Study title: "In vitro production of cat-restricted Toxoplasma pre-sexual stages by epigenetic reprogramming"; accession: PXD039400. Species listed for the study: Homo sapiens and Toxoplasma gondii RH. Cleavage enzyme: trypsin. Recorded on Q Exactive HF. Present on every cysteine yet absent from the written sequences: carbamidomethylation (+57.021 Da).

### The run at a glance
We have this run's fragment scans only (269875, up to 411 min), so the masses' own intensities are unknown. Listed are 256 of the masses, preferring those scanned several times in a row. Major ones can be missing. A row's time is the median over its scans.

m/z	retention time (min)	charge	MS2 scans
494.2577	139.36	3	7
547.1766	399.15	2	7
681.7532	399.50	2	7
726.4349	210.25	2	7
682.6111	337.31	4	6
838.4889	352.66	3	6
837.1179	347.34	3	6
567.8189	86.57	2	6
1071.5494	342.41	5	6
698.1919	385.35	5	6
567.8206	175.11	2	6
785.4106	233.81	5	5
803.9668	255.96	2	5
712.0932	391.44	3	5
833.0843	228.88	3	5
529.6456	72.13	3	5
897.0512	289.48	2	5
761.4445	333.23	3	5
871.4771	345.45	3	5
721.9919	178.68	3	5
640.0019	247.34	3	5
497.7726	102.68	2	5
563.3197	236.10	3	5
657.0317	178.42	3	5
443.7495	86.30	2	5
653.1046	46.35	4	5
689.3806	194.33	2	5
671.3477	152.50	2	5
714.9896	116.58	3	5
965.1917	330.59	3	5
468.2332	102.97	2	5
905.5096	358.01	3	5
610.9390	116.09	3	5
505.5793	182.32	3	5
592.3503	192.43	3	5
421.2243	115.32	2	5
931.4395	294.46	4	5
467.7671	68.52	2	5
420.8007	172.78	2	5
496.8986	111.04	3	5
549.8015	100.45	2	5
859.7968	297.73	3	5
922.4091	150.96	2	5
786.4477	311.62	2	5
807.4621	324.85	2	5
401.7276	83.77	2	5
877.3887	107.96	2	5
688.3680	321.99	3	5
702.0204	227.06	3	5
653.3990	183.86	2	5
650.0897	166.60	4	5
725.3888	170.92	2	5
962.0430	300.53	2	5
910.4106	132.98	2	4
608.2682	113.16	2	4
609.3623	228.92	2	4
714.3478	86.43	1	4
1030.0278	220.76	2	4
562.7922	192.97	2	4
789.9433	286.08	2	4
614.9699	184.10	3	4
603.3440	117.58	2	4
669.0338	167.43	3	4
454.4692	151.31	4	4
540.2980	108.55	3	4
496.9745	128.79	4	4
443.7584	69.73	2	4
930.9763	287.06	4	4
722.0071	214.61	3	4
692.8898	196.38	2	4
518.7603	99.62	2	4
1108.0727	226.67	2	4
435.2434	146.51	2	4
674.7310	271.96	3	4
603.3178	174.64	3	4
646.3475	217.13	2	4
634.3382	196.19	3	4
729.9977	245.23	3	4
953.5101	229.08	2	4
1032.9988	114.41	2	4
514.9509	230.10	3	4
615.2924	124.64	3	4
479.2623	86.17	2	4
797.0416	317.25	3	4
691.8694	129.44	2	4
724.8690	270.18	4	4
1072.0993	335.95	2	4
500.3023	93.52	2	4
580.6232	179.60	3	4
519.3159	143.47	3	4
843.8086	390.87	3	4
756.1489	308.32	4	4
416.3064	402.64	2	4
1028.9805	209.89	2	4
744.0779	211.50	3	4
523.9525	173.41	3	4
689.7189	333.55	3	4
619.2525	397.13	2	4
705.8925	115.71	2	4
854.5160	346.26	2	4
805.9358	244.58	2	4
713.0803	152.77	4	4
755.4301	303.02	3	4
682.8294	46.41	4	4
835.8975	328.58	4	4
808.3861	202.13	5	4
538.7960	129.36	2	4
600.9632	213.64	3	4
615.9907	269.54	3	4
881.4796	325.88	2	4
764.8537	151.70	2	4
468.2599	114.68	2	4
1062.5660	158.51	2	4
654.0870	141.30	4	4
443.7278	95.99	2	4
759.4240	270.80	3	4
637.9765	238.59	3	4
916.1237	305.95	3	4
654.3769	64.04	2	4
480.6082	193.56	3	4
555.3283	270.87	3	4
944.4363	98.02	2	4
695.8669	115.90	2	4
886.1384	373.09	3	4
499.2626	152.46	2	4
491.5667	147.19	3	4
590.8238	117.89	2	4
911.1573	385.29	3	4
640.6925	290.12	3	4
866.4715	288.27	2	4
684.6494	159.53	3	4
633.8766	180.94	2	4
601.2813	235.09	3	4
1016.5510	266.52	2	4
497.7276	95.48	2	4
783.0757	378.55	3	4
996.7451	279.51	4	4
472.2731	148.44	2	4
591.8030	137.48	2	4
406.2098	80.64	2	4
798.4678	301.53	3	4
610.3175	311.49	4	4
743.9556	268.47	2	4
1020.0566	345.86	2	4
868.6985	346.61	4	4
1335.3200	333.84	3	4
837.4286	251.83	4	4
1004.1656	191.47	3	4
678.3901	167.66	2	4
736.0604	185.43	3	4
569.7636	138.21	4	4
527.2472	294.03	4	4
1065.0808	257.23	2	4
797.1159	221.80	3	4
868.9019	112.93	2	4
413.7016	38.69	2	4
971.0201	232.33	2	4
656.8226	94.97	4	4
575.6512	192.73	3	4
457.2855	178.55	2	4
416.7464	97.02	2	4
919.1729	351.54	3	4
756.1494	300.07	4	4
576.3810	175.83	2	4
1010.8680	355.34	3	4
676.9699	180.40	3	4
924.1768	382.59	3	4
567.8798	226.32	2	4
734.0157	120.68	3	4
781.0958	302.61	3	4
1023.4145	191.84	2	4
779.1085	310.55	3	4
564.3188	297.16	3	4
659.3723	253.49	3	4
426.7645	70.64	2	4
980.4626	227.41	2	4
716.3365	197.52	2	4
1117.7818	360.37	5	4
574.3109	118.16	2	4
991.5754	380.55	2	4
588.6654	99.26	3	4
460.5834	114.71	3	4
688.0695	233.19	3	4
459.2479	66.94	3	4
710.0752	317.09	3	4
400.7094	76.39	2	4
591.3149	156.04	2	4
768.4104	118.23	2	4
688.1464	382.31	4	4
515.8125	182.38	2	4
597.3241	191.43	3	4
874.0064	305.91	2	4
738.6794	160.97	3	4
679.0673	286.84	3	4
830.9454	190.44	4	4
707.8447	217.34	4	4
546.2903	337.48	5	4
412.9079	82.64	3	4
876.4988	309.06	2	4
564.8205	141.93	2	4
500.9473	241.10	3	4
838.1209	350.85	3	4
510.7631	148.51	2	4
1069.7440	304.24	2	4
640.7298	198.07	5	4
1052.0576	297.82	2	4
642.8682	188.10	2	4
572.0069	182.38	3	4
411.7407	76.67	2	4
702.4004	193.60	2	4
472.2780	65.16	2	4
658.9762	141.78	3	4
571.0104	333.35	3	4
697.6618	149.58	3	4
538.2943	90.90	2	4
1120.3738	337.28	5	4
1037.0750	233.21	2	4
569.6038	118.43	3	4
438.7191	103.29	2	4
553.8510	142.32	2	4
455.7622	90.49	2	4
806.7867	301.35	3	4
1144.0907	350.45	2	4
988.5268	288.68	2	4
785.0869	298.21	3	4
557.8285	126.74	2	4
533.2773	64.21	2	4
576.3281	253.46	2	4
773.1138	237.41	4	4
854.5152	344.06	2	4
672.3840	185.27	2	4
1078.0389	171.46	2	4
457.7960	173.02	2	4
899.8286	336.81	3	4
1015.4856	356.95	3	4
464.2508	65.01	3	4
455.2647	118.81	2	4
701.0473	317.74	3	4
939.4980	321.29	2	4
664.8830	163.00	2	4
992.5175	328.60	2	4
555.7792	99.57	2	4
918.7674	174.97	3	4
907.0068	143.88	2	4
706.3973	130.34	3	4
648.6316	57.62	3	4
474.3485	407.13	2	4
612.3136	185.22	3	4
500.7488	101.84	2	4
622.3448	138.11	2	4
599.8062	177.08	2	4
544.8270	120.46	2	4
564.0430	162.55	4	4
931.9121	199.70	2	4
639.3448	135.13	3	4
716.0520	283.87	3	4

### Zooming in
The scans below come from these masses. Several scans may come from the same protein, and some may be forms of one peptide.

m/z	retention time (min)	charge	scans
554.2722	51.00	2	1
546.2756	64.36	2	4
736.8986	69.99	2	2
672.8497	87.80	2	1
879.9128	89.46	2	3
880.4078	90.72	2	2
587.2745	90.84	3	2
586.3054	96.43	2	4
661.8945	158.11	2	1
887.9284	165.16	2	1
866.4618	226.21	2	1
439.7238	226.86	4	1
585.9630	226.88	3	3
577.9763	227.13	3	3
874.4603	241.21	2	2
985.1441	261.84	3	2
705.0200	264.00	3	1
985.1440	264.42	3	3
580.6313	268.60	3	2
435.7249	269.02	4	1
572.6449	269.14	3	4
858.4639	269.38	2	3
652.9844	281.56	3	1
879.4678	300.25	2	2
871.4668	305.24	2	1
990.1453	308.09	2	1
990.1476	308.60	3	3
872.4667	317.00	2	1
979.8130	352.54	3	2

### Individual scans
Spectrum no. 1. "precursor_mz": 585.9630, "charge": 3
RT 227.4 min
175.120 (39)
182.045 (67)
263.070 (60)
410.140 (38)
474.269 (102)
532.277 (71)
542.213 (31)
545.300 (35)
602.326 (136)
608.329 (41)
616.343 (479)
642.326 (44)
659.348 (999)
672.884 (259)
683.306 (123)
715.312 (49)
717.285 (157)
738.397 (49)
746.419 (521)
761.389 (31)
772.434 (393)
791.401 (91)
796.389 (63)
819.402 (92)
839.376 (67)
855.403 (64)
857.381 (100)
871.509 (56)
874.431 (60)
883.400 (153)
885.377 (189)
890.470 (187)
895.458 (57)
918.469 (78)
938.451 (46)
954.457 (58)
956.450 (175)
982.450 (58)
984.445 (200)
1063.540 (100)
Rank 1: no reliable match

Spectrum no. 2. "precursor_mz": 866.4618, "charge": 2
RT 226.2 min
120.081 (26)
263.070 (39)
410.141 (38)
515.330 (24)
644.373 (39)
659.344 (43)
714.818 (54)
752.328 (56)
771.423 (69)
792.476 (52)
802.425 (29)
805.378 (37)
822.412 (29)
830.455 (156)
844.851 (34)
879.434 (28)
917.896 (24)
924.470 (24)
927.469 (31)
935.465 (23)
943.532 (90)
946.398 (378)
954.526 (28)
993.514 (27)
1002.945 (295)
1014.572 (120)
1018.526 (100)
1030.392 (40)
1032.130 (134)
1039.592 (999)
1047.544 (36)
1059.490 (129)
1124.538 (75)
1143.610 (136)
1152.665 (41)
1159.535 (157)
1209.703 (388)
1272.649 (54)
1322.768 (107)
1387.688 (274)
Rank 1: DM(ox)FIGLPAVIGGAGIER - fairly confident
Interpreted peaks:
120.081 (26) immonium F
263.070 (39) b2
410.141 (38) b3
515.330 (24) ?
644.373 (39) ?
659.344 (43) y7
714.818 (54) ?
752.328 (56) ?
771.423 (69) ?
792.476 (52) ?
802.425 (29) ?
805.378 (37) ?
822.412 (29) ?
830.455 (156) ?
844.851 (34) ?
879.434 (28) ?
917.896 (24) ?
924.470 (24) ?
927.469 (31) ?
935.465 (23) ?
943.532 (90) ?
946.398 (378) ?
954.526 (28) ?
993.514 (27) ?
1002.945 (295) ?
1014.572 (120) ?
1018.526 (100) ?
1030.392 (40) ?
1032.130 (134) ?
1039.592 (999) y11
1047.544 (36) ?
1059.490 (129) ?
1124.538 (75) ?
1143.610 (136) ?
1152.665 (41) y12
1159.535 (157) ?
1209.703 (388) y13
1272.649 (54) ?
1322.768 (107) y14
1387.688 (274) ?

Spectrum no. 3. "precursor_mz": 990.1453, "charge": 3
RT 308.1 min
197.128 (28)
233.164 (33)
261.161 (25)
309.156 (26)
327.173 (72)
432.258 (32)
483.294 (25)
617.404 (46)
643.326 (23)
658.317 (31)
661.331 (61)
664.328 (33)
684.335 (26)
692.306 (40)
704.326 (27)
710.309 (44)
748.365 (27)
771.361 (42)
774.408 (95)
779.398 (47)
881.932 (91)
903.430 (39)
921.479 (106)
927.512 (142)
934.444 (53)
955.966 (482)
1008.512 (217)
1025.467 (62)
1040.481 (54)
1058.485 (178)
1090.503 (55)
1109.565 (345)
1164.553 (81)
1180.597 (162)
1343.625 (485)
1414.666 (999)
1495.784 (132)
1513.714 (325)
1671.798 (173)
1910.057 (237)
Rank 1: FLGQGSAYYAPAASAVAM(diox)ATSFLNDEKR - tentative
Interpreted peaks:
197.128 (28) ?
233.164 (33) a2
261.161 (25) b2
309.156 (26) ?
327.173 (72) ?
432.258 (32) y3
483.294 (25) ?
617.404 (46) ?
643.326 (23) b7-H2O
658.317 (31) ?
661.331 (61) b7
664.328 (33) ?
684.335 (26) ?
692.306 (40) ?
704.326 (27) ?
710.309 (44) ?
748.365 (27) y13-H2O^2
771.361 (42) ?
774.408 (95) y6
779.398 (47) ?
881.932 (91) ?
903.430 (39) y26^3
921.479 (106) y7
927.512 (142) ?
934.444 (53) ?
955.966 (482) y18^2
1008.512 (217) y8
1025.467 (62) ?
1040.481 (54) b10-H2O
1058.485 (178) b10
1090.503 (55) ?
1109.565 (345) y9
1164.553 (81) ?
1180.597 (162) y10
1343.625 (485) y11
1414.666 (999) y12
1495.784 (132) ?
1513.714 (325) y13
1671.798 (173) y15
1910.057 (237) ?

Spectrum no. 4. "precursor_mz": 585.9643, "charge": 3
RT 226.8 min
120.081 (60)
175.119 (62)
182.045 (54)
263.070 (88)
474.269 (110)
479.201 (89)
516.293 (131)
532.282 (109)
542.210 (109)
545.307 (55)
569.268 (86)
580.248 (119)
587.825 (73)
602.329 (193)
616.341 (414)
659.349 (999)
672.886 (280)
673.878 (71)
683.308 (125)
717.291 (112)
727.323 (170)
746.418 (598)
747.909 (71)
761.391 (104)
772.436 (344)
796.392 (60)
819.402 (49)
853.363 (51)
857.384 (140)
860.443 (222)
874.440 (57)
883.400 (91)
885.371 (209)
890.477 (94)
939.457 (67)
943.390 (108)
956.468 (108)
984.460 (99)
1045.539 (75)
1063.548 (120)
Rank 1: not identified

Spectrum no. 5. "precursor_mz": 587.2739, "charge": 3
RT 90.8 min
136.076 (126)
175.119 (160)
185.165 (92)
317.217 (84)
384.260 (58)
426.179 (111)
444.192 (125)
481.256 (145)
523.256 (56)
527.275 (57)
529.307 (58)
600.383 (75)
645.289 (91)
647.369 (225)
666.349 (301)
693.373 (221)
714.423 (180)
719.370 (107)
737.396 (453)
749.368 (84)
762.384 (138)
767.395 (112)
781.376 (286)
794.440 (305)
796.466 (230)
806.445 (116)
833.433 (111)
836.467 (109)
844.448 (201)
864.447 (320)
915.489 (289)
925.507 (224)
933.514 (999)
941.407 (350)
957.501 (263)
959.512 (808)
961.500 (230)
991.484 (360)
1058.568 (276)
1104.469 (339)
Rank 1: VIPCSVYCN(deam)GEYGLK - fairly confident
Interpreted peaks:
136.076 (126) immonium Y
175.119 (160) ?
185.165 (92) a2
317.217 (84) y3
384.260 (58) ?
426.179 (111) ?
444.192 (125) ?
481.256 (145) ?
523.256 (56) ?
527.275 (57) ?
529.307 (58) ?
600.383 (75) ?
645.289 (91) ?
647.369 (225) ?
666.349 (301) y6
693.373 (221) ?
714.423 (180) ?
719.370 (107) ?
737.396 (453) ?
749.368 (84) ?
762.384 (138) ?
767.395 (112) ?
781.376 (286) y7
794.440 (305) ?
796.466 (230) ?
806.445 (116) ?
833.433 (111) ?
836.467 (109) ?
844.448 (201) ?
864.447 (320) ?
915.489 (289) ?
925.507 (224) ?
933.514 (999) ?
941.407 (350) y8
957.501 (263) ?
959.512 (808) ?
961.500 (230) ?
991.484 (360) ?
1058.568 (276) ?
1104.469 (339) y9

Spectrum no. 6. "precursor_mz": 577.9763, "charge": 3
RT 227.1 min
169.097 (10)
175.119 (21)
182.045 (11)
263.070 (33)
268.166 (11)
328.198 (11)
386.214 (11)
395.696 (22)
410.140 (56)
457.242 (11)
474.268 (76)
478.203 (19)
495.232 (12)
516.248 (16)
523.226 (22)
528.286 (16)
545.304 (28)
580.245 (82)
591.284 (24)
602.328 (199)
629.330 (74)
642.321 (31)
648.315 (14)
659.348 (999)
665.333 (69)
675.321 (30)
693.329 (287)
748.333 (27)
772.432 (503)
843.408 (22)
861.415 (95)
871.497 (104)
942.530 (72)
Same neutral mass as scan 2, in a different charge state. The peaks in common include that scan's b2, b3 and y7.
Rank 1: DM(ox)FIGLPAVIGGAGIER - confident
Interpreted peaks:
169.097 (10) internal PA
175.119 (21) y1
182.045 (11) ?
263.070 (33) b2
268.166 (11) internal GLP
328.198 (11) ?
386.214 (11) ?
395.696 (22) ?
410.140 (56) b3
457.242 (11) y4-NH3
474.268 (76) y4
478.203 (19) ?
495.232 (12) a4
516.248 (16) b5-CH4SO
523.226 (22) b4
528.286 (16) ?
545.304 (28) y5
580.245 (82) b5
591.284 (24) ?
602.328 (199) y6
629.330 (74) b6-CH4SO
642.321 (31) y7-NH3
648.315 (14) ?
659.348 (999) y7
665.333 (69) a6
675.321 (30) b6-H2O
693.329 (287) b6
748.333 (27) ?
772.432 (503) y8
843.408 (22) b8-H2O
861.415 (95) b8
871.497 (104) y9
942.530 (72) y10

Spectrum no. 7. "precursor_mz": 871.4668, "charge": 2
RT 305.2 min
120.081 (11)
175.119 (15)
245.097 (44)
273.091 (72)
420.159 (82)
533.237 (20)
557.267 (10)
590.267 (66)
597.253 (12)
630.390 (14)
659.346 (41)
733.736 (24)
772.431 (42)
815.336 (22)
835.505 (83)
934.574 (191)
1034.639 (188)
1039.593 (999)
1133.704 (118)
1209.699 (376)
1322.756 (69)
Relative to scan 2, this peptide measures about 10.01 Da heavier. Shared peaks include scan 2's y7, y11 and y13. Shifted by that mass: that scan's b3 to 420.159.
Rank 1: (+26)-DMFIGLPAVIGGAGIER - fairly confident
Interpreted peaks:
120.081 (11) immonium F
175.119 (15) y1
245.097 (44) a2
273.091 (72) b2
420.159 (82) b3
533.237 (20) b4
557.267 (10) ?
590.267 (66) b5
597.253 (12) ?
630.390 (14) ?
659.346 (41) y7
733.736 (24) ?
772.431 (42) y8
815.336 (22) ?
835.505 (83) ?
934.574 (191) ?
1034.639 (188) ?
1039.593 (999) y11
1133.704 (118) ?
1209.699 (376) y13
1322.756 (69) ?

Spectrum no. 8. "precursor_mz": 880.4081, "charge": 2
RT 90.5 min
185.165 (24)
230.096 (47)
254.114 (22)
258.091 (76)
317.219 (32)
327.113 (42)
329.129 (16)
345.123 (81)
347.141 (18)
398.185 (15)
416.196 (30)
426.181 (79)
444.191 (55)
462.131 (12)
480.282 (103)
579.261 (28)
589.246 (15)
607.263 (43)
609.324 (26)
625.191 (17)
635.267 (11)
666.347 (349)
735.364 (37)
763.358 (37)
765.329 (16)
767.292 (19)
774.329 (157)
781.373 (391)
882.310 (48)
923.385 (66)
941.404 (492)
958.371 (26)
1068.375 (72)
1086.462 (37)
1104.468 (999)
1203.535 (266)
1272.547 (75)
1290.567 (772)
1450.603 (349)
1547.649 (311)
Same neutral mass as scan 5, at another charge and at about the same time. The peaks in common include that scan's y3, y6, y7, y8 and y9.
Rank 1: VIPCSVYCN(deam)GEYGLK - confident
Interpreted peaks:
185.165 (24) a2
230.096 (47) internal PC-CO
254.114 (22) ?
258.091 (76) internal PC
317.219 (32) y3
327.113 (42) internal PCS-H2O
329.129 (16) internal CSV-H2O
345.123 (81) internal PCS
347.141 (18) internal CSV
398.185 (15) ?
416.196 (30) ?
426.181 (79) ?
444.191 (55) internal PCSV
462.131 (12) internal CN(deam)GE
480.282 (103) y4
579.261 (28) ?
589.246 (15) ?
607.263 (43) ?
609.324 (26) y5
625.191 (17) ?
635.267 (11) ?
666.347 (349) y6
735.364 (37) ?
763.358 (37) y7-H2O
765.329 (16) y13-H2O^2
767.292 (19) ?
774.329 (157) y13^2
781.373 (391) y7
882.310 (48) ?
923.385 (66) y8-H2O
941.404 (492) y8
958.371 (26) ?
1068.375 (72) ?
1086.462 (37) y9-H2O
1104.468 (999) y9
1203.535 (266) y10
1272.547 (75) y11-H2O
1290.567 (772) y11
1450.603 (349) y12
1547.649 (311) y13

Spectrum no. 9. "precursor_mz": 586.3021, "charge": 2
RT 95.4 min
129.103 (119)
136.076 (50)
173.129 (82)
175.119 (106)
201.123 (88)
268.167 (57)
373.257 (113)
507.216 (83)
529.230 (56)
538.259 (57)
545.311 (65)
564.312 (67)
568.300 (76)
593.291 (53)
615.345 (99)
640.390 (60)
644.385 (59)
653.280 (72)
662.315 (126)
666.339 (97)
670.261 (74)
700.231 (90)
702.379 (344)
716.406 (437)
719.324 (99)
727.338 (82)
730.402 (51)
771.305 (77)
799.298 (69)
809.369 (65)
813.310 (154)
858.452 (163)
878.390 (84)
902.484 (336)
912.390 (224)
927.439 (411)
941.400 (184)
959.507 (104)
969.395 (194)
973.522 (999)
Rank 1: unknown

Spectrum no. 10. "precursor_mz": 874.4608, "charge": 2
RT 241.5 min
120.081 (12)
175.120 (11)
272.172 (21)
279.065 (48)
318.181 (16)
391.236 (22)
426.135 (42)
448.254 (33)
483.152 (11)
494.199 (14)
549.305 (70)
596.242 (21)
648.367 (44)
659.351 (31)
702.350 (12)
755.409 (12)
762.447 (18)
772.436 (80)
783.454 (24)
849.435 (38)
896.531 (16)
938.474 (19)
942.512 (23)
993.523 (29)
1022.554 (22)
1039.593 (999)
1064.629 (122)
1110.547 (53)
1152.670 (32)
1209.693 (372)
Relative to scan 7, the neutral mass is about 5.99 Da heavier. Recurring here: that scan's y1, y7, y8, y11 and y13. Shifted by that mass: that scan's b5 to 596.242.
Rank 1: DM(diox)FIGLPAVIGGAGIER - fairly confident
Interpreted peaks:
120.081 (12) immonium F
175.120 (11) y1
272.172 (21) ?
279.065 (48) b2
318.181 (16) internal FIG
391.236 (22) ?
426.135 (42) b3
448.254 (33) ?
483.152 (11) ?
494.199 (14) ?
549.305 (70) ?
596.242 (21) b5
648.367 (44) ?
659.351 (31) y7
702.350 (12) ?
755.409 (12) y8-NH3
762.447 (18) ?
772.436 (80) y8
783.454 (24) ?
849.435 (38) ?
896.531 (16) ?
938.474 (19) ?
942.512 (23) ?
993.523 (29) ?
1022.554 (22) ?
1039.593 (999) y11
1064.629 (122) ?
1110.547 (53) ?
1152.670 (32) y12
1209.693 (372) y13

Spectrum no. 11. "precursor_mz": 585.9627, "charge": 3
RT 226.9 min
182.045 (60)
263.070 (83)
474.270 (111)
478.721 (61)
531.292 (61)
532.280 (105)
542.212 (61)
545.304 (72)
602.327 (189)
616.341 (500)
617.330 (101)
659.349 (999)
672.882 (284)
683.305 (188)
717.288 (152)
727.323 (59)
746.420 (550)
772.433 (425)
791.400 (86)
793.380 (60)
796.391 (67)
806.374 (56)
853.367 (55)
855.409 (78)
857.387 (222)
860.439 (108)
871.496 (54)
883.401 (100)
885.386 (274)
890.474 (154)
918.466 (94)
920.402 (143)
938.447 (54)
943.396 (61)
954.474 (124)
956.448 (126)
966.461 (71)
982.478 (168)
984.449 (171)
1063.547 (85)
Rank 1: not identified

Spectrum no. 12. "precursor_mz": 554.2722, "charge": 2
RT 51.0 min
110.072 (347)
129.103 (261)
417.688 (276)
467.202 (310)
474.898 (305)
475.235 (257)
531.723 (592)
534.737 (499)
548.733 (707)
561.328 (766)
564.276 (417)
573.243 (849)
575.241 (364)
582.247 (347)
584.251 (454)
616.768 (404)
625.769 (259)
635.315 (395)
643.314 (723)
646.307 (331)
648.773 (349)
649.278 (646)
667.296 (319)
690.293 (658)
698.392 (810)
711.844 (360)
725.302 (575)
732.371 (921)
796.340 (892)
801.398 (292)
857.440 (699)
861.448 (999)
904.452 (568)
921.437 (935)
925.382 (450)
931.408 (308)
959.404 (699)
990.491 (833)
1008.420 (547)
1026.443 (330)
Rank 1: SVDDVM(ox)ALNK - tentative
Interpreted peaks:
110.072 (347) ?
129.103 (261) y1-H2O
417.688 (276) ?
467.202 (310) ?
474.898 (305) ?
475.235 (257) ?
531.723 (592) ?
534.737 (499) ?
548.733 (707) ?
561.328 (766) ?
564.276 (417) ?
573.243 (849) ?
575.241 (364) ?
582.247 (347) ?
584.251 (454) ?
616.768 (404) ?
625.769 (259) ?
635.315 (395) ?
643.314 (723) ?
646.307 (331) ?
648.773 (349) ?
649.278 (646) ?
667.296 (319) ?
690.293 (658) ?
698.392 (810) ?
711.844 (360) ?
725.302 (575) ?
732.371 (921) ?
796.340 (892) ?
801.398 (292) ?
857.440 (699) y8-CH4SO
861.448 (999) ?
904.452 (568) ?
921.437 (935) y8
925.382 (450) ?
931.408 (308) ?
959.404 (699) ?
990.491 (833) ?
1008.420 (547) ?
1026.443 (330) ?

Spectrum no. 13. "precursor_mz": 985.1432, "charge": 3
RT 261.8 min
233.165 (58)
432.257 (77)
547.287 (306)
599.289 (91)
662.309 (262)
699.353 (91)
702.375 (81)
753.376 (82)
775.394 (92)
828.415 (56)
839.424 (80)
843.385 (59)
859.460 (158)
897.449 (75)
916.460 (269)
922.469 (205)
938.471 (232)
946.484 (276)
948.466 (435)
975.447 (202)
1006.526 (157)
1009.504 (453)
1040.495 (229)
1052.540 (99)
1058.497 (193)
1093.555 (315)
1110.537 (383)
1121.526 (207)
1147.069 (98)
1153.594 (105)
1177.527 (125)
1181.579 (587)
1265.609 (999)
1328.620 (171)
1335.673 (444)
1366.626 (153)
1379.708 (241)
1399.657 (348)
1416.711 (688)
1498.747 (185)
Rank 1: FLGQGSAYYAPAASAVAM(ox)ATSFLN(deam)DEKR - fairly confident
Interpreted peaks:
233.165 (58) a2
432.257 (77) y3
547.287 (306) y4
599.289 (91) ?
662.309 (262) y5
699.353 (91) ?
702.375 (81) ?
753.376 (82) ?
775.394 (92) y6
828.415 (56) ?
839.424 (80) ?
843.385 (59) ?
859.460 (158) ?
897.449 (75) ?
916.460 (269) y18-CH4SO^2
922.469 (205) y7
938.471 (232) ?
946.484 (276) ?
948.466 (435) y18^2
975.447 (202) ?
1006.526 (157) ?
1009.504 (453) y8
1040.495 (229) b10-H2O
1052.540 (99) ?
1058.497 (193) b10
1093.555 (315) ?
1110.537 (383) y9
1121.526 (207) ?
1147.069 (98) ?
1153.594 (105) ?
1177.527 (125) ?
1181.579 (587) y10
1265.609 (999) ?
1328.620 (171) y11
1335.673 (444) ?
1366.626 (153) b14-H2O
1379.708 (241) ?
1399.657 (348) y12
1416.711 (688) ?
1498.747 (185) y13

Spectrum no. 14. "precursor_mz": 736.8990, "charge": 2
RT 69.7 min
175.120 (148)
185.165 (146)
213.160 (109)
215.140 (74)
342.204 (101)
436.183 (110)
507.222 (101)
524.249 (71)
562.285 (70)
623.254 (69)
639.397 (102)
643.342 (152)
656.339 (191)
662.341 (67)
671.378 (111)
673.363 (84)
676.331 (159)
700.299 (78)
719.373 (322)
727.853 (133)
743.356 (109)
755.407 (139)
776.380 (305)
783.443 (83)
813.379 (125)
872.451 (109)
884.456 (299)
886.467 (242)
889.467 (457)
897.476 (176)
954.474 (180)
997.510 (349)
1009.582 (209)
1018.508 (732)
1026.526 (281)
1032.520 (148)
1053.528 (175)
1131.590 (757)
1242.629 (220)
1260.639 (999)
Rank 1: VIELELNEEEKK - confident
Interpreted peaks:
175.120 (148) ?
185.165 (146) a2
213.160 (109) b2
215.140 (74) ?
342.204 (101) b3
436.183 (110) ?
507.222 (101) ?
524.249 (71) ?
562.285 (70) ?
623.254 (69) ?
639.397 (102) ?
643.342 (152) ?
656.339 (191) ?
662.341 (67) y5
671.378 (111) ?
673.363 (84) ?
676.331 (159) ?
700.299 (78) ?
719.373 (322) ?
727.853 (133) ?
743.356 (109) ?
755.407 (139) ?
776.380 (305) y6
783.443 (83) ?
813.379 (125) ?
872.451 (109) ?
884.456 (299) ?
886.467 (242) ?
889.467 (457) y7
897.476 (176) ?
954.474 (180) ?
997.510 (349) ?
1009.582 (209) ?
1018.508 (732) y8
1026.526 (281) ?
1032.520 (148) ?
1053.528 (175) ?
1131.590 (757) y9
1242.629 (220) y10-H2O
1260.639 (999) y10

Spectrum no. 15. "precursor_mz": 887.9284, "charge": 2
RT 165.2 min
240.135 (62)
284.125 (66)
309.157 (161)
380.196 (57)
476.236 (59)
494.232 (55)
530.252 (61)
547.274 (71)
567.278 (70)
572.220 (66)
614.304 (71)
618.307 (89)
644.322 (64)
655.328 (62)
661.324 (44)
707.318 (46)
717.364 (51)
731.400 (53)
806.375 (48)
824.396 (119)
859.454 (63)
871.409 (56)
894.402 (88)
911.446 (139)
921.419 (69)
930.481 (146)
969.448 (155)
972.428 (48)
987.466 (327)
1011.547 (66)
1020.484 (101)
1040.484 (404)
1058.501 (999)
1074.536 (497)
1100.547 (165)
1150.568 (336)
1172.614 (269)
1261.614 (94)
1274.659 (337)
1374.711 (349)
Rank 1: FLGQGSAYYAPAASAVAM - tentative
Interpreted peaks:
240.135 (62) internal APA
284.125 (66) ?
309.157 (161) ?
380.196 (57) ?
476.236 (59) ?
494.232 (55) ?
530.252 (61) ?
547.274 (71) ?
567.278 (70) ?
572.220 (66) ?
614.304 (71) ?
618.307 (89) ?
644.322 (64) ?
655.328 (62) ?
661.324 (44) b7
707.318 (46) ?
717.364 (51) y8
731.400 (53) ?
806.375 (48) b8-H2O
824.396 (119) b8
859.454 (63) ?
871.409 (56) ?
894.402 (88) ?
911.446 (139) ?
921.419 (69) ?
930.481 (146) ?
969.448 (155) b9-H2O
972.428 (48) ?
987.466 (327) b9
1011.547 (66) ?
1020.484 (101) ?
1040.484 (404) b10-H2O
1058.501 (999) b10
1074.536 (497) ?
1100.547 (165) ?
1150.568 (336) ?
1172.614 (269) ?
1261.614 (94) ?
1274.659 (337) ?
1374.711 (349) ?

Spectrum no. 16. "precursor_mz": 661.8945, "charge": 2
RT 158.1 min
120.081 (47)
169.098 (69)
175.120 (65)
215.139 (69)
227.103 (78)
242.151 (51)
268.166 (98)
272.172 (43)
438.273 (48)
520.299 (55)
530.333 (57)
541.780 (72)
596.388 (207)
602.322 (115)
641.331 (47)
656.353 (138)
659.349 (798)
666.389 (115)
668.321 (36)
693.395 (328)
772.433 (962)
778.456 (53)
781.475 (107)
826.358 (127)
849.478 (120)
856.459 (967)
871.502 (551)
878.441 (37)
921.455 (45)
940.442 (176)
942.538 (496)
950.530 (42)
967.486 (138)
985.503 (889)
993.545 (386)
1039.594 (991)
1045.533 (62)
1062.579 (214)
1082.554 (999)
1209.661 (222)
Against scan 6, this peptide measures about 409.13 Da lighter. Recurring here: scan 6's y1, y6, y7, y8, y9 and y10.
Rank 1: IGLPAVIGGAGIER - confident
Interpreted peaks:
120.081 (47) ?
169.098 (69) internal PA
175.120 (65) y1
215.139 (69) ?
227.103 (78) ?
242.151 (51) internal AGI
268.166 (98) internal GLP
272.172 (43) ?
438.273 (48) internal PAVIG
520.299 (55) y11^2
530.333 (57) ?
541.780 (72) ?
596.388 (207) ?
602.322 (115) y6
641.331 (47) y7-H2O
656.353 (138) ?
659.349 (798) y7
666.389 (115) ?
668.321 (36) ?
693.395 (328) ?
772.433 (962) y8
778.456 (53) ?
781.475 (107) ?
826.358 (127) ?
849.478 (120) ?
856.459 (967) ?
871.502 (551) y9
878.441 (37) ?
921.455 (45) ?
940.442 (176) ?
942.538 (496) y10
950.530 (42) ?
967.486 (138) ?
985.503 (889) ?
993.545 (386) ?
1039.594 (991) y11
1045.533 (62) ?
1062.579 (214) ?
1082.554 (999) ?
1209.661 (222) ?

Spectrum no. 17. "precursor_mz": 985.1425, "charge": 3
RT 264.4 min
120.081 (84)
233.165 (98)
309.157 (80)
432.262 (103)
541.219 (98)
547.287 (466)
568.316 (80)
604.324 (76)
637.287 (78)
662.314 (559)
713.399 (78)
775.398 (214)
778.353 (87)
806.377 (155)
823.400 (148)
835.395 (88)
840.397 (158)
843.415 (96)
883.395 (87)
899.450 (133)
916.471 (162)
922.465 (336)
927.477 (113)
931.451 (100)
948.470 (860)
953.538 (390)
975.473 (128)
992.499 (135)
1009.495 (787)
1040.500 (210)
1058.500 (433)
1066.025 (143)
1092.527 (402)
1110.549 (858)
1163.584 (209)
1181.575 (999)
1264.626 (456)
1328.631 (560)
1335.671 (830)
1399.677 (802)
Same precursor as scan 13, but 3 min later. The peaks in common include that scan's y6, y7, y8, y9, y10, y11, y12 and y18^2.
Rank 1: FLGQGSAYYAPAASAVAM(ox)ATSFLN(deam)DEKR - leaning
Interpreted peaks:
120.081 (84) immonium F
233.165 (98) a2
309.157 (80) ?
432.262 (103) y3
541.219 (98) ?
547.287 (466) y4
568.316 (80) ?
604.324 (76) ?
637.287 (78) ?
662.314 (559) y5
713.399 (78) ?
775.398 (214) y6
778.353 (87) ?
806.377 (155) b8-H2O
823.400 (148) ?
835.395 (88) ?
840.397 (158) ?
843.415 (96) ?
883.395 (87) ?
899.450 (133) ?
916.471 (162) y18-CH4SO^2
922.465 (336) y7
927.477 (113) ?
931.451 (100) ?
948.470 (860) y18^2
953.538 (390) ?
975.473 (128) y19-NH3^2
992.499 (135) ?
1009.495 (787) y8
1040.500 (210) b10-H2O
1058.500 (433) b10
1066.025 (143) ?
1092.527 (402) y9-H2O
1110.549 (858) y9
1163.584 (209) y10-H2O
1181.575 (999) y10
1264.626 (456) y11-CH4SO
1328.631 (560) y11
1335.671 (830) ?
1399.677 (802) y12

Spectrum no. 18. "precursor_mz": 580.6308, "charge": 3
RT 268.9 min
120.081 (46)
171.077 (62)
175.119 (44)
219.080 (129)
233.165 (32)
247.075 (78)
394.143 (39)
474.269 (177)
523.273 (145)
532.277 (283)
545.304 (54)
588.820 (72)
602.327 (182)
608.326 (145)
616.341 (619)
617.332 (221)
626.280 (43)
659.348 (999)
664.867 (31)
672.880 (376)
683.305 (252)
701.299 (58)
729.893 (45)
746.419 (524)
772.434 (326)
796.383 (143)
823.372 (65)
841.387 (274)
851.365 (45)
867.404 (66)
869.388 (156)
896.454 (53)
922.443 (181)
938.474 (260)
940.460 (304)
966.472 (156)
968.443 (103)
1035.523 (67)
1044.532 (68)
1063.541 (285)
Rank 1: none found

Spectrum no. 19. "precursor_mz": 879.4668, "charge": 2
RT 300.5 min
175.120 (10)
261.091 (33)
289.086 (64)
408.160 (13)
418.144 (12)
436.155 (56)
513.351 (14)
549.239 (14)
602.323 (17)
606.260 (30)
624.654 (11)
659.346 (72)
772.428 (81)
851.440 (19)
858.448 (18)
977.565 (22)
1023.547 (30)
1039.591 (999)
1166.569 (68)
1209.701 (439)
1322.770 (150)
Against scan 7, this peptide measures about 16.00 Da heavier. Shared peaks include scan 7's y1, y7, y8, y11 and y13. Shifted by that mass: that scan's b2 to 289.086, b3 to 436.155, b4 to 549.239, b5 to 606.260.
Rank 1: (+26)-DM(ox)FIGLPAVIGGAGIER - fairly confident
Interpreted peaks:
175.120 (10) y1
261.091 (33) a2
289.086 (64) b2
408.160 (13) a3
418.144 (12) b3-H2O
436.155 (56) b3
513.351 (14) ?
549.239 (14) b4
602.323 (17) y6
606.260 (30) b5
624.654 (11) ?
659.346 (72) y7
772.428 (81) y8
851.440 (19) ?
858.448 (18) ?
977.565 (22) ?
1023.547 (30) ?
1039.591 (999) y11
1166.569 (68) ?
1209.701 (439) y13
1322.770 (150) y14

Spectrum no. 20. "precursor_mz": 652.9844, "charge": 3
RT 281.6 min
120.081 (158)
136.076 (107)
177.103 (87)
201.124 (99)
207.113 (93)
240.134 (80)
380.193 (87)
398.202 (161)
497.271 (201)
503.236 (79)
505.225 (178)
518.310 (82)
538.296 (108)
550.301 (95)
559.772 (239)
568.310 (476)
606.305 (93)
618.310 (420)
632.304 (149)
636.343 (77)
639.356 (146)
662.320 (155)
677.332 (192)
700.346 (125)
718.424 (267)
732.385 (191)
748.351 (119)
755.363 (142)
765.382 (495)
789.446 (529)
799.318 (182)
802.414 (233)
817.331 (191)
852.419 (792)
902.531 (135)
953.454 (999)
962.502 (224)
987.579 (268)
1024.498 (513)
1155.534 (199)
Rank 1: YAPAASAVAMATSFLNDEK - fairly confident
Interpreted peaks:
120.081 (158) immonium F
136.076 (107) immonium Y
177.103 (87) ?
201.124 (99) ?
207.113 (93) a2
240.134 (80) internal APA
380.193 (87) ?
398.202 (161) internal PAASA
497.271 (201) internal PAASAV
503.236 (79) ?
505.225 (178) y4
518.310 (82) ?
538.296 (108) ?
550.301 (95) ?
559.772 (239) ?
568.310 (476) ?
606.305 (93) ?
618.310 (420) y5
632.304 (149) b7
636.343 (77) ?
639.356 (146) ?
662.320 (155) ?
677.332 (192) ?
700.346 (125) ?
718.424 (267) ?
732.385 (191) ?
748.351 (119) y6-NH3
755.363 (142) ?
765.382 (495) y6
789.446 (529) ?
799.318 (182) ?
802.414 (233) b9
817.331 (191) ?
852.419 (792) y7
902.531 (135) ?
953.454 (999) y8
962.502 (224) ?
987.579 (268) ?
1024.498 (513) y9
1155.534 (199) y10

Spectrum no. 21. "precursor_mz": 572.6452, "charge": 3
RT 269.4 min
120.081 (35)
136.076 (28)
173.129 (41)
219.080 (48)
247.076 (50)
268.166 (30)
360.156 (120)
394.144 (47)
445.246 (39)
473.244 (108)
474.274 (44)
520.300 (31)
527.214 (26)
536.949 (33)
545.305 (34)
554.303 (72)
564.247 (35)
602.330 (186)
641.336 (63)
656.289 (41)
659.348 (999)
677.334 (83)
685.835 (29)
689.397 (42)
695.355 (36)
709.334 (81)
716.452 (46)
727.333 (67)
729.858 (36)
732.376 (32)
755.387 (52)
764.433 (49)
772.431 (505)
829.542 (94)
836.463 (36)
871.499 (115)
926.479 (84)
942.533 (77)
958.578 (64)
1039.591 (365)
Compared with scan 6, the neutral mass is about 15.99 Da lighter. Shared peaks include that scan's y5, y6, y7, y8, y9 and y10. Moved by the same mass: scan 6's b2 to 247.076, b3 to 394.144, b5 to 564.247, b6 to 677.334.
Rank 1: DMFIGLPAVIGGAGIER - confident
Interpreted peaks:
120.081 (35) immonium F
136.076 (28) ?
173.129 (41) ?
219.080 (48) a2
247.076 (50) b2
268.166 (30) internal GLP
360.156 (120) ?
394.144 (47) b3
445.246 (39) ?
473.244 (108) ?
474.274 (44) ?
520.300 (31) y11^2
527.214 (26) ?
536.949 (33) ?
545.305 (34) y5
554.303 (72) ?
564.247 (35) b5
602.330 (186) y6
641.336 (63) y7-H2O
656.289 (41) ?
659.348 (999) y7
677.334 (83) b6
685.835 (29) ?
689.397 (42) ?
695.355 (36) ?
709.334 (81) ?
716.452 (46) ?
727.333 (67) ?
729.858 (36) ?
732.376 (32) ?
755.387 (52) ?
764.433 (49) ?
772.431 (505) y8
829.542 (94) ?
836.463 (36) ?
871.499 (115) y9
926.479 (84) b9-H2O
942.533 (77) y10
958.578 (64) ?
1039.591 (365) y11

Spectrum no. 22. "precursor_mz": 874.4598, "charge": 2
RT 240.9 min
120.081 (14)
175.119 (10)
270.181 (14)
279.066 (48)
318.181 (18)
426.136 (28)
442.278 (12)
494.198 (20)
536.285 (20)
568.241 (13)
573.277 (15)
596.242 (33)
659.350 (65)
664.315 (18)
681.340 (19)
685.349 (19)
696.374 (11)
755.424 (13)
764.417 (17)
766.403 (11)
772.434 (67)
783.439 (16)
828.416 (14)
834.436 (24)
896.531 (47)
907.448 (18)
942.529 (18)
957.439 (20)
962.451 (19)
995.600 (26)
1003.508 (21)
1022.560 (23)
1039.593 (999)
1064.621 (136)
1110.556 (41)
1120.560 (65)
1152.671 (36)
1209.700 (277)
The same precursor as scan 10. Recurring here: scan 10's b3, b5, y1, y7, y8, y11, y12 and y13.
Rank 1: DM(diox)FIGLPAVIGGAGIER - fairly confident
Interpreted peaks:
120.081 (14) immonium F
175.119 (10) y1
270.181 (14) internal VIG
279.066 (48) b2
318.181 (18) internal FIG
426.136 (28) b3
442.278 (12) ?
494.198 (20) ?
536.285 (20) ?
568.241 (13) ?
573.277 (15) ?
596.242 (33) b5
659.350 (65) y7
664.315 (18) ?
681.340 (19) ?
685.349 (19) ?
696.374 (11) ?
755.424 (13) ?
764.417 (17) ?
766.403 (11) ?
772.434 (67) y8
783.439 (16) ?
828.416 (14) ?
834.436 (24) ?
896.531 (47) ?
907.448 (18) ?
942.529 (18) ?
957.439 (20) ?
962.451 (19) ?
995.600 (26) ?
1003.508 (21) ?
1022.560 (23) y11-NH3
1039.593 (999) y11
1064.621 (136) ?
1110.556 (41) ?
1120.560 (65) ?
1152.671 (36) y12
1209.700 (277) y13

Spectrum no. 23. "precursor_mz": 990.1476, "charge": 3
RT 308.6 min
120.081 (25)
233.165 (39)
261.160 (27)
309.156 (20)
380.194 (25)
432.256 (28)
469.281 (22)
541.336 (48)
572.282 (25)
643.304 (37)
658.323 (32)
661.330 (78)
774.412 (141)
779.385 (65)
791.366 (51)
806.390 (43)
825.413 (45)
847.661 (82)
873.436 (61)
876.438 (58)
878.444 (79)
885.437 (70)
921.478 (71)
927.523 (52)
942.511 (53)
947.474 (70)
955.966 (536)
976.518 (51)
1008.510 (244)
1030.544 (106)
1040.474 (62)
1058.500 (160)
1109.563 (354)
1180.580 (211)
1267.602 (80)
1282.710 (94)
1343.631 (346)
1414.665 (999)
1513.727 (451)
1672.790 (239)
Rank 1: FLGQGSAYYAPAASAVAM(diox)ATSFLNDEKR - tentative
Interpreted peaks:
120.081 (25) immonium F
233.165 (39) a2
261.160 (27) b2
309.156 (20) ?
380.194 (25) ?
432.256 (28) y3
469.281 (22) ?
541.336 (48) ?
572.282 (25) b6-H2O
643.304 (37) ?
658.323 (32) ?
661.330 (78) b7
774.412 (141) y6
779.385 (65) ?
791.366 (51) ?
806.390 (43) b8-H2O
825.413 (45) ?
847.661 (82) ?
873.436 (61) ?
876.438 (58) ?
878.444 (79) ?
885.437 (70) ?
921.478 (71) y7
927.523 (52) ?
942.511 (53) ?
947.474 (70) ?
955.966 (536) y18^2
976.518 (51) ?
1008.510 (244) y8
1030.544 (106) ?
1040.474 (62) b10-H2O
1058.500 (160) b10
1109.563 (354) y9
1180.580 (211) y10
1267.602 (80) ?
1282.710 (94) ?
1343.631 (346) y11
1414.665 (999) y12
1513.727 (451) y13
1672.790 (239) ?

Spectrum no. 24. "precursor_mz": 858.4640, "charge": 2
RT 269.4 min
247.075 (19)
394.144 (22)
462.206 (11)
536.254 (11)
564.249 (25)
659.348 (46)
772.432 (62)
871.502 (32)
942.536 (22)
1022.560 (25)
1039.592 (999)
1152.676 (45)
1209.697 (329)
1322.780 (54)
Same neutral mass as scan 21, in a different charge state and at about the same time. Shared peaks include scan 21's b2, b3, b5, y7, y8, y9, y10 and y11.
Rank 1: DMFIGLPAVIGGAGIER - confident
Interpreted peaks:
247.075 (19) b2
394.144 (22) b3
462.206 (11) ?
536.254 (11) a5
564.249 (25) b5
659.348 (46) y7
772.432 (62) y8
871.502 (32) y9
942.536 (22) y10
1022.560 (25) y11-NH3
1039.592 (999) y11
1152.676 (45) y12
1209.697 (329) y13
1322.780 (54) y14

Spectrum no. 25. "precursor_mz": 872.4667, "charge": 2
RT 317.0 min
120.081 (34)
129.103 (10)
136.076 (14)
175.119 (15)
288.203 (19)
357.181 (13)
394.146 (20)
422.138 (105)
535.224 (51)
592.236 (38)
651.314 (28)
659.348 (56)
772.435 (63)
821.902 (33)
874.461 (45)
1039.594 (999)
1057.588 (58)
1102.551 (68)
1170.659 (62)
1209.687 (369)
Rank 1: (fo)-DMFIGLPAVIGGAGIER - doubtful
Interpreted peaks:
120.081 (34) immonium F
129.103 (10) ?
136.076 (14) ?
175.119 (15) y1
288.203 (19) ?
357.181 (13) ?
394.146 (20) a3
422.138 (105) b3
535.224 (51) b4
592.236 (38) b5
651.314 (28) ?
659.348 (56) y7
772.435 (63) y8
821.902 (33) ?
874.461 (45) ?
1039.594 (999) y11
1057.588 (58) ?
1102.551 (68) ?
1170.659 (62) ?
1209.687 (369) y13

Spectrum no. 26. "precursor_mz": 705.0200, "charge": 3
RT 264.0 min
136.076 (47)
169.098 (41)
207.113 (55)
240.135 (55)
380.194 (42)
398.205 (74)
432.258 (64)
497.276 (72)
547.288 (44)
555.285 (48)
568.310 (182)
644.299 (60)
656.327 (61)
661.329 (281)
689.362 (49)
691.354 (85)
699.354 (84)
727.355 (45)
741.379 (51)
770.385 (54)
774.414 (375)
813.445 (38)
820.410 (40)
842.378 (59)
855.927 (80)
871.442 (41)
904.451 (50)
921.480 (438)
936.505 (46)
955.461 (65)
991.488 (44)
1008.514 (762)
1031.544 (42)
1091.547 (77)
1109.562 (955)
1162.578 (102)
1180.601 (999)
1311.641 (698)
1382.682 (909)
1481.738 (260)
Against scan 20, the neutral mass is about 156.11 Da heavier. Moved by the same mass: scan 20's y4 to 661.329 (y5 here), y5 to 774.414 (y6 here), y6 to 921.480 (y7 here), y7 to 1008.514 (y8 here), y8 to 1109.562 (y9 here).
Rank 1: YAPAASAVAMATSFLNDEKR - confident
Interpreted peaks:
136.076 (47) immonium Y
169.098 (41) internal AP
207.113 (55) a2
240.135 (55) internal APA
380.194 (42) ?
398.205 (74) internal PAASA
432.258 (64) y3
497.276 (72) internal PAASAV
547.288 (44) y4
555.285 (48) y9^2
568.310 (182) ?
644.299 (60) y5-NH3
656.327 (61) y11^2
661.329 (281) y5
689.362 (49) ?
691.354 (85) ?
699.354 (84) ?
727.355 (45) ?
741.379 (51) y13^2
770.385 (54) ?
774.414 (375) y6
813.445 (38) ?
820.410 (40) y15^2
842.378 (59) ?
855.927 (80) y16^2
871.442 (41) ?
904.451 (50) y7-NH3
921.480 (438) y7
936.505 (46) ?
955.461 (65) ?
991.488 (44) y8-NH3
1008.514 (762) y8
1031.544 (42) ?
1091.547 (77) y9-H2O
1109.562 (955) y9
1162.578 (102) y10-H2O
1180.601 (999) y10
1311.641 (698) y11
1382.682 (909) y12
1481.738 (260) y13

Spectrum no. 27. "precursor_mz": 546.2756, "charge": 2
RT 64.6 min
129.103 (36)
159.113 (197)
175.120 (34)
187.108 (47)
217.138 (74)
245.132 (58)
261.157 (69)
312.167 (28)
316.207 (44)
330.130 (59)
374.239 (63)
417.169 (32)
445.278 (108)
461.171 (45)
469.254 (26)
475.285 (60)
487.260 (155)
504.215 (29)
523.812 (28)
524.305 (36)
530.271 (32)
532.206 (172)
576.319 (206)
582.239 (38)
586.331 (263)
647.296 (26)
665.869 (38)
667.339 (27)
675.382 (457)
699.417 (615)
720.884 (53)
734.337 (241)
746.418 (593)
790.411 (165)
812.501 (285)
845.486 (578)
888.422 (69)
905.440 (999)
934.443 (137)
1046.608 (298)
Rank 1: SVDDVMALNK - confident
Interpreted peaks:
129.103 (36) y1-H2O
159.113 (197) a2
175.120 (34) ?
187.108 (47) b2
217.138 (74) ?
245.132 (58) ?
261.157 (69) y2
312.167 (28) ?
316.207 (44) ?
330.130 (59) internal VDD
374.239 (63) y3
417.169 (32) b4
445.278 (108) y4
461.171 (45) internal DDVM
469.254 (26) ?
475.285 (60) ?
487.260 (155) ?
504.215 (29) ?
523.812 (28) ?
524.305 (36) ?
530.271 (32) ?
532.206 (172) ?
576.319 (206) y5
582.239 (38) ?
586.331 (263) ?
647.296 (26) ?
665.869 (38) ?
667.339 (27) ?
675.382 (457) y6
699.417 (615) ?
720.884 (53) ?
734.337 (241) ?
746.418 (593) ?
790.411 (165) y7
812.501 (285) ?
845.486 (578) ?
888.422 (69) y8-NH3
905.440 (999) y8
934.443 (137) ?
1046.608 (298) ?

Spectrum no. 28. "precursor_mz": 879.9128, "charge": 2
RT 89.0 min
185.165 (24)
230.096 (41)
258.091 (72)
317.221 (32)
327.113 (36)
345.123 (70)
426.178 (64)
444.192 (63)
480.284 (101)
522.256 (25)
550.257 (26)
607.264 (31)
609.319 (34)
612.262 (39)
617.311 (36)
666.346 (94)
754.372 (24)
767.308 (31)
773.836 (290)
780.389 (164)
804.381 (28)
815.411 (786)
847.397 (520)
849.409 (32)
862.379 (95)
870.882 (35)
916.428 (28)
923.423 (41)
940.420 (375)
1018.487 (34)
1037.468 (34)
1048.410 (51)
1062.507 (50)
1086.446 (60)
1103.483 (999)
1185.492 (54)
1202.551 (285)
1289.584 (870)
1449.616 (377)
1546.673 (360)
Relative to scan 5, the neutral mass is about 0.99 Da lighter. Recurring here: that scan's y3 and y6. Shifted by that mass: scan 5's y7 to 780.389, y8 to 940.420, y9 to 1103.483.
Rank 1: VIPCSVYCNGEYGLK - confident
Interpreted peaks:
185.165 (24) a2
230.096 (41) internal PC-CO
258.091 (72) internal PC
317.221 (32) y3
327.113 (36) internal PCS-H2O
345.123 (70) internal PCS
426.178 (64) ?
444.192 (63) internal PCSV
480.284 (101) y4
522.256 (25) ?
550.257 (26) ?
607.264 (31) ?
609.319 (34) y5
612.262 (39) ?
617.311 (36) ?
666.346 (94) y6
754.372 (24) ?
767.308 (31) ?
773.836 (290) y13^2
780.389 (164) y7
804.381 (28) ?
815.411 (786) ?
847.397 (520) ?
849.409 (32) ?
862.379 (95) ?
870.882 (35) ?
916.428 (28) ?
923.423 (41) ?
940.420 (375) y8
1018.487 (34) ?
1037.468 (34) ?
1048.410 (51) ?
1062.507 (50) ?
1086.446 (60) ?
1103.483 (999) y9
1185.492 (54) ?
1202.551 (285) y10
1289.584 (870) y11
1449.616 (377) y12
1546.673 (360) y13

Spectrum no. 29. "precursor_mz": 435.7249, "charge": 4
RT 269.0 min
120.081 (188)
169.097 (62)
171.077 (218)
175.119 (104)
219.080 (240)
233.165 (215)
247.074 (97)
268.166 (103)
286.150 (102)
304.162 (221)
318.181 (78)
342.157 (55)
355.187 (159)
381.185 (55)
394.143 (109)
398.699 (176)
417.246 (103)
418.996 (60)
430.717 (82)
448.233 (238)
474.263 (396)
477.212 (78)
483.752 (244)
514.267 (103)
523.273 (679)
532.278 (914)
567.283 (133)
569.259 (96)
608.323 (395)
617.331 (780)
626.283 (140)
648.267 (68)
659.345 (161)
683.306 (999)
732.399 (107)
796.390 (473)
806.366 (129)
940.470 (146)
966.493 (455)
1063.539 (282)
Rank 1: no reliable match

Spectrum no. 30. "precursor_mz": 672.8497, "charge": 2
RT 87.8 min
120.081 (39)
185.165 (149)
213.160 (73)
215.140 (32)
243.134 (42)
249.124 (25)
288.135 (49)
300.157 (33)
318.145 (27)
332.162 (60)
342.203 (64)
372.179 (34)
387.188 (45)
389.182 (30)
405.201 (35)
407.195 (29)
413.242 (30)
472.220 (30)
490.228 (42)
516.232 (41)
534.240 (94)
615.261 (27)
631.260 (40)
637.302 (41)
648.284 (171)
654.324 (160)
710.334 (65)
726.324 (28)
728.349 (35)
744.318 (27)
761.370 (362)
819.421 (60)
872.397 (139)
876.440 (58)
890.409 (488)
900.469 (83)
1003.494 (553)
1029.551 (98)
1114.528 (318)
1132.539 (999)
Compared with scan 14, this peptide measures about 128.10 Da lighter. The peaks in common include scan 14's b2 and b3. Moved by the same mass: scan 14's y5 to 534.240 (y4 here), y6 to 648.284 (y5 here), y7 to 761.370 (y6 here), y8 to 890.409 (y7 here), y9 to 1003.494 (y8 here).
Rank 1: VIELELNEEEK - confident
Interpreted peaks:
120.081 (39) ?
185.165 (149) a2
213.160 (73) b2
215.140 (32) internal IE-CO
243.134 (42) internal IE
249.124 (25) ?
288.135 (49) ?
300.157 (33) ?
318.145 (27) ?
332.162 (60) ?
342.203 (64) b3
372.179 (34) y6-H2O^2
387.188 (45) y3-H2O
389.182 (30) ?
405.201 (35) y3
407.195 (29) ?
413.242 (30) ?
472.220 (30) ?
490.228 (42) ?
516.232 (41) y4-H2O
534.240 (94) y4
615.261 (27) ?
631.260 (40) y5-NH3
637.302 (41) ?
648.284 (171) y5
654.324 (160) ?
710.334 (65) ?
726.324 (28) ?
728.349 (35) ?
744.318 (27) ?
761.370 (362) y6
819.421 (60) ?
872.397 (139) y7-H2O
876.440 (58) ?
890.409 (488) y7
900.469 (83) ?
1003.494 (553) y8
1029.551 (98) ?
1114.528 (318) y9-H2O
1132.539 (999) y9

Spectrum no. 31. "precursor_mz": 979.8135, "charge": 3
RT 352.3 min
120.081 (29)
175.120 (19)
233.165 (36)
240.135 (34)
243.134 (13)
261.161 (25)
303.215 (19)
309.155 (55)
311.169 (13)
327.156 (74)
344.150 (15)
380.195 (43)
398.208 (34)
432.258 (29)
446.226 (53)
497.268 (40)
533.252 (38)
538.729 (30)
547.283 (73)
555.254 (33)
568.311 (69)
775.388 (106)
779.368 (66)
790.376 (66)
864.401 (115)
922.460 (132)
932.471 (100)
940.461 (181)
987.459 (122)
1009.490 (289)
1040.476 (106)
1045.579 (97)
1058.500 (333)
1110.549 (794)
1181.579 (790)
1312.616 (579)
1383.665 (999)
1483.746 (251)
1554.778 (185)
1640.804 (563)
Compared with scan 13, the neutral mass is about 15.99 Da lighter. Shared peaks include that scan's b10, y3, y4, y6, y7, y8, y9 and y10. Shifted by that mass, divided by the ion's charge: that scan's y11 to 1312.616, y12 to 1383.665, y18^2 to 940.461.
Rank 1: FLGQGSAYYAPAASAVAMATSFLN(deam)DEKR - fairly confident
Interpreted peaks:
120.081 (29) immonium F
175.120 (19) y1
233.165 (36) a2
240.135 (34) internal APA
243.134 (13) ?
261.161 (25) b2
303.215 (19) y2
309.155 (55) ?
311.169 (13) ?
327.156 (74) ?
344.150 (15) ?
380.195 (43) ?
398.208 (34) internal PAASA
432.258 (29) y3
446.226 (53) ?
497.268 (40) ?
533.252 (38) ?
538.729 (30) ?
547.283 (73) y4
555.254 (33) ?
568.311 (69) ?
775.388 (106) y6
779.368 (66) ?
790.376 (66) ?
864.401 (115) ?
922.460 (132) y7
932.471 (100) ?
940.461 (181) y18^2
987.459 (122) b9
1009.490 (289) y8
1040.476 (106) b10-H2O
1045.579 (97) ?
1058.500 (333) b10
1110.549 (794) y9
1181.579 (790) y10
1312.616 (579) y11
1383.665 (999) y12
1483.746 (251) ?
1554.778 (185) b16
1640.804 (563) y15

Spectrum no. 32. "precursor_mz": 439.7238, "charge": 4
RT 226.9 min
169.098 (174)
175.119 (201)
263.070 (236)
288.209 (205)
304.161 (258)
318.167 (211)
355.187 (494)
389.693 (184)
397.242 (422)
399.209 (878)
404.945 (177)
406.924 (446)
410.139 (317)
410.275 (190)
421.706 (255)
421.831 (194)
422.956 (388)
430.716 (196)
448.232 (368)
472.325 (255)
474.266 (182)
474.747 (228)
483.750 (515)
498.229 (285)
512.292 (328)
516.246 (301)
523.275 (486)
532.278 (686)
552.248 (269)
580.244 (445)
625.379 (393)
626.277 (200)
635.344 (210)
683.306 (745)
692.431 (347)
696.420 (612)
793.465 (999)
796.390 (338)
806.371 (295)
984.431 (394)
Against scan 2, this peptide measures about 23.96 Da heavier. Recurring here: scan 2's b2 and b3. Shifted by that mass: that scan's y7 to 683.306.
Rank 1: DM(ox)FIGLPAVIGGAGIER with an aluminium ion in place of three protons (+23.958 Da) (unlocalised) - fairly confident
Interpreted peaks:
169.098 (174) ?
175.119 (201) y1
263.070 (236) b2
288.209 (205) ?
304.161 (258) ?
318.167 (211) ?
355.187 (494) ?
389.693 (184) y8-H2O^2
397.242 (422) ?
399.209 (878) ?
404.945 (177) ?
406.924 (446) ?
410.139 (317) b3
410.275 (190) ?
421.706 (255) ?
421.831 (194) ?
422.956 (388) ?
430.716 (196) ?
448.232 (368) y9^2
472.325 (255) ?
474.266 (182) ?
474.747 (228) y10-H2O^2
483.750 (515) y10^2
498.229 (285) y4
512.292 (328) ?
516.246 (301) b5-CH4SO
523.275 (486) y11-H2O^2
532.278 (686) y11^2
552.248 (269) a5
580.244 (445) b5
625.379 (393) ?
626.277 (200) ?
635.344 (210) ?
683.306 (745) y7
692.431 (347) ?
696.420 (612) ?
793.465 (999) ?
796.390 (338) y8
806.371 (295) ?
984.431 (394) ?

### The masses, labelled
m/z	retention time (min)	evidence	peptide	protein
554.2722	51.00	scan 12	SVDDVM(ox)ALNK (uncertain)	L-lactate dehydrogenase (A0A0F7UY31), if the peptide is right
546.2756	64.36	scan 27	SVDDVMALNK	L-lactate dehydrogenase (A0A0F7UY31)
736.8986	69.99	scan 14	VIELELNEEEKK	L-lactate dehydrogenase (A0A0F7UY31)
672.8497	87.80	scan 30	VIELELNEEEK	L-lactate dehydrogenase (A0A0F7UY31)
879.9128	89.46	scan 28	VIPCSVYCNGEYGLK	L-lactate dehydrogenase (A0A0F7UY31)
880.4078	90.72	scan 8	VIPCSVYCN(deam)GEYGLK	L-lactate dehydrogenase (A0A0F7UY31)
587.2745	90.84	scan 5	VIPCSVYCN(deam)GEYGLK	L-lactate dehydrogenase (A0A0F7UY31)
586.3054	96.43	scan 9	no label	-
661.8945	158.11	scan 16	IGLPAVIGGAGIER	L-lactate dehydrogenase (A0A0F7UY31)
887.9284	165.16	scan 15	FLGQGSAYYAPAASAVAM (uncertain)	L-lactate dehydrogenase (A0A0F7UY31), if the peptide is right
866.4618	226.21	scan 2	DM(ox)FIGLPAVIGGAGIER	L-lactate dehydrogenase (A0A0F7UY31)
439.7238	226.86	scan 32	DM(ox)FIGLPAVIGGAGIER with an aluminium ion in place of three protons (+23.958 Da) (unlocalised)	L-lactate dehydrogenase (A0A0F7UY31)
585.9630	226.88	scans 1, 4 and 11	no label	-
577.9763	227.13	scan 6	DM(ox)FIGLPAVIGGAGIER	L-lactate dehydrogenase (A0A0F7UY31)
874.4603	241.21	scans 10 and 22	DM(diox)FIGLPAVIGGAGIER	L-lactate dehydrogenase (A0A0F7UY31)
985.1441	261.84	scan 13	FLGQGSAYYAPAASAVAM(ox)ATSFLN(deam)DEKR	L-lactate dehydrogenase (A0A0F7UY31)
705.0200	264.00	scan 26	YAPAASAVAMATSFLNDEKR	L-lactate dehydrogenase (A0A0F7UY31)
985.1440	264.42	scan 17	FLGQGSAYYAPAASAVAM(ox)ATSFLN(deam)DEKR (uncertain)	L-lactate dehydrogenase (A0A0F7UY31), if the peptide is right
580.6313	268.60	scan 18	no label	-
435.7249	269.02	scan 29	no label	-
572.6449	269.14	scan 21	DMFIGLPAVIGGAGIER	L-lactate dehydrogenase (A0A0F7UY31)
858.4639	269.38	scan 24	DMFIGLPAVIGGAGIER	L-lactate dehydrogenase (A0A0F7UY31)
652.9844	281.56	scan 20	YAPAASAVAMATSFLNDEK	L-lactate dehydrogenase (A0A0F7UY31)
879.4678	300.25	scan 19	(+26)-DM(ox)FIGLPAVIGGAGIER	L-lactate dehydrogenase (A0A0F7UY31)
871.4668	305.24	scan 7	(+26)-DMFIGLPAVIGGAGIER	L-lactate dehydrogenase (A0A0F7UY31)
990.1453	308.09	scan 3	FLGQGSAYYAPAASAVAM(diox)ATSFLNDEKR (only a guess)	L-lactate dehydrogenase (A0A0F7UY31), if the peptide is right
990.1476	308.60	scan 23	FLGQGSAYYAPAASAVAM(diox)ATSFLNDEKR (only a guess)	L-lactate dehydrogenase (A0A0F7UY31), if the peptide is right
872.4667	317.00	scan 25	(fo)-DMFIGLPAVIGGAGIER (only a guess)	L-lactate dehydrogenase (A0A0F7UY31), if the peptide is right
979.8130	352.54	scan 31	FLGQGSAYYAPAASAVAMATSFLN(deam)DEKR	L-lactate dehydrogenase (A0A0F7UY31)

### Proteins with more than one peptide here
- Scans 2, 5, 6, 7, 8, 10, 13, 14, 16, 19, 20, 21, 22, 24, 26, 27, 28, 30, 31 and 32: 9 peptides of L-lactate dehydrogenase (BN1205_023290, A0A0F7UY31, Toxoplasma gondii). These scans cover residues 237-308 and 313-322 of its 329 residues. Scans 3, 12, 15, 17, 23 and 25 may belong here too.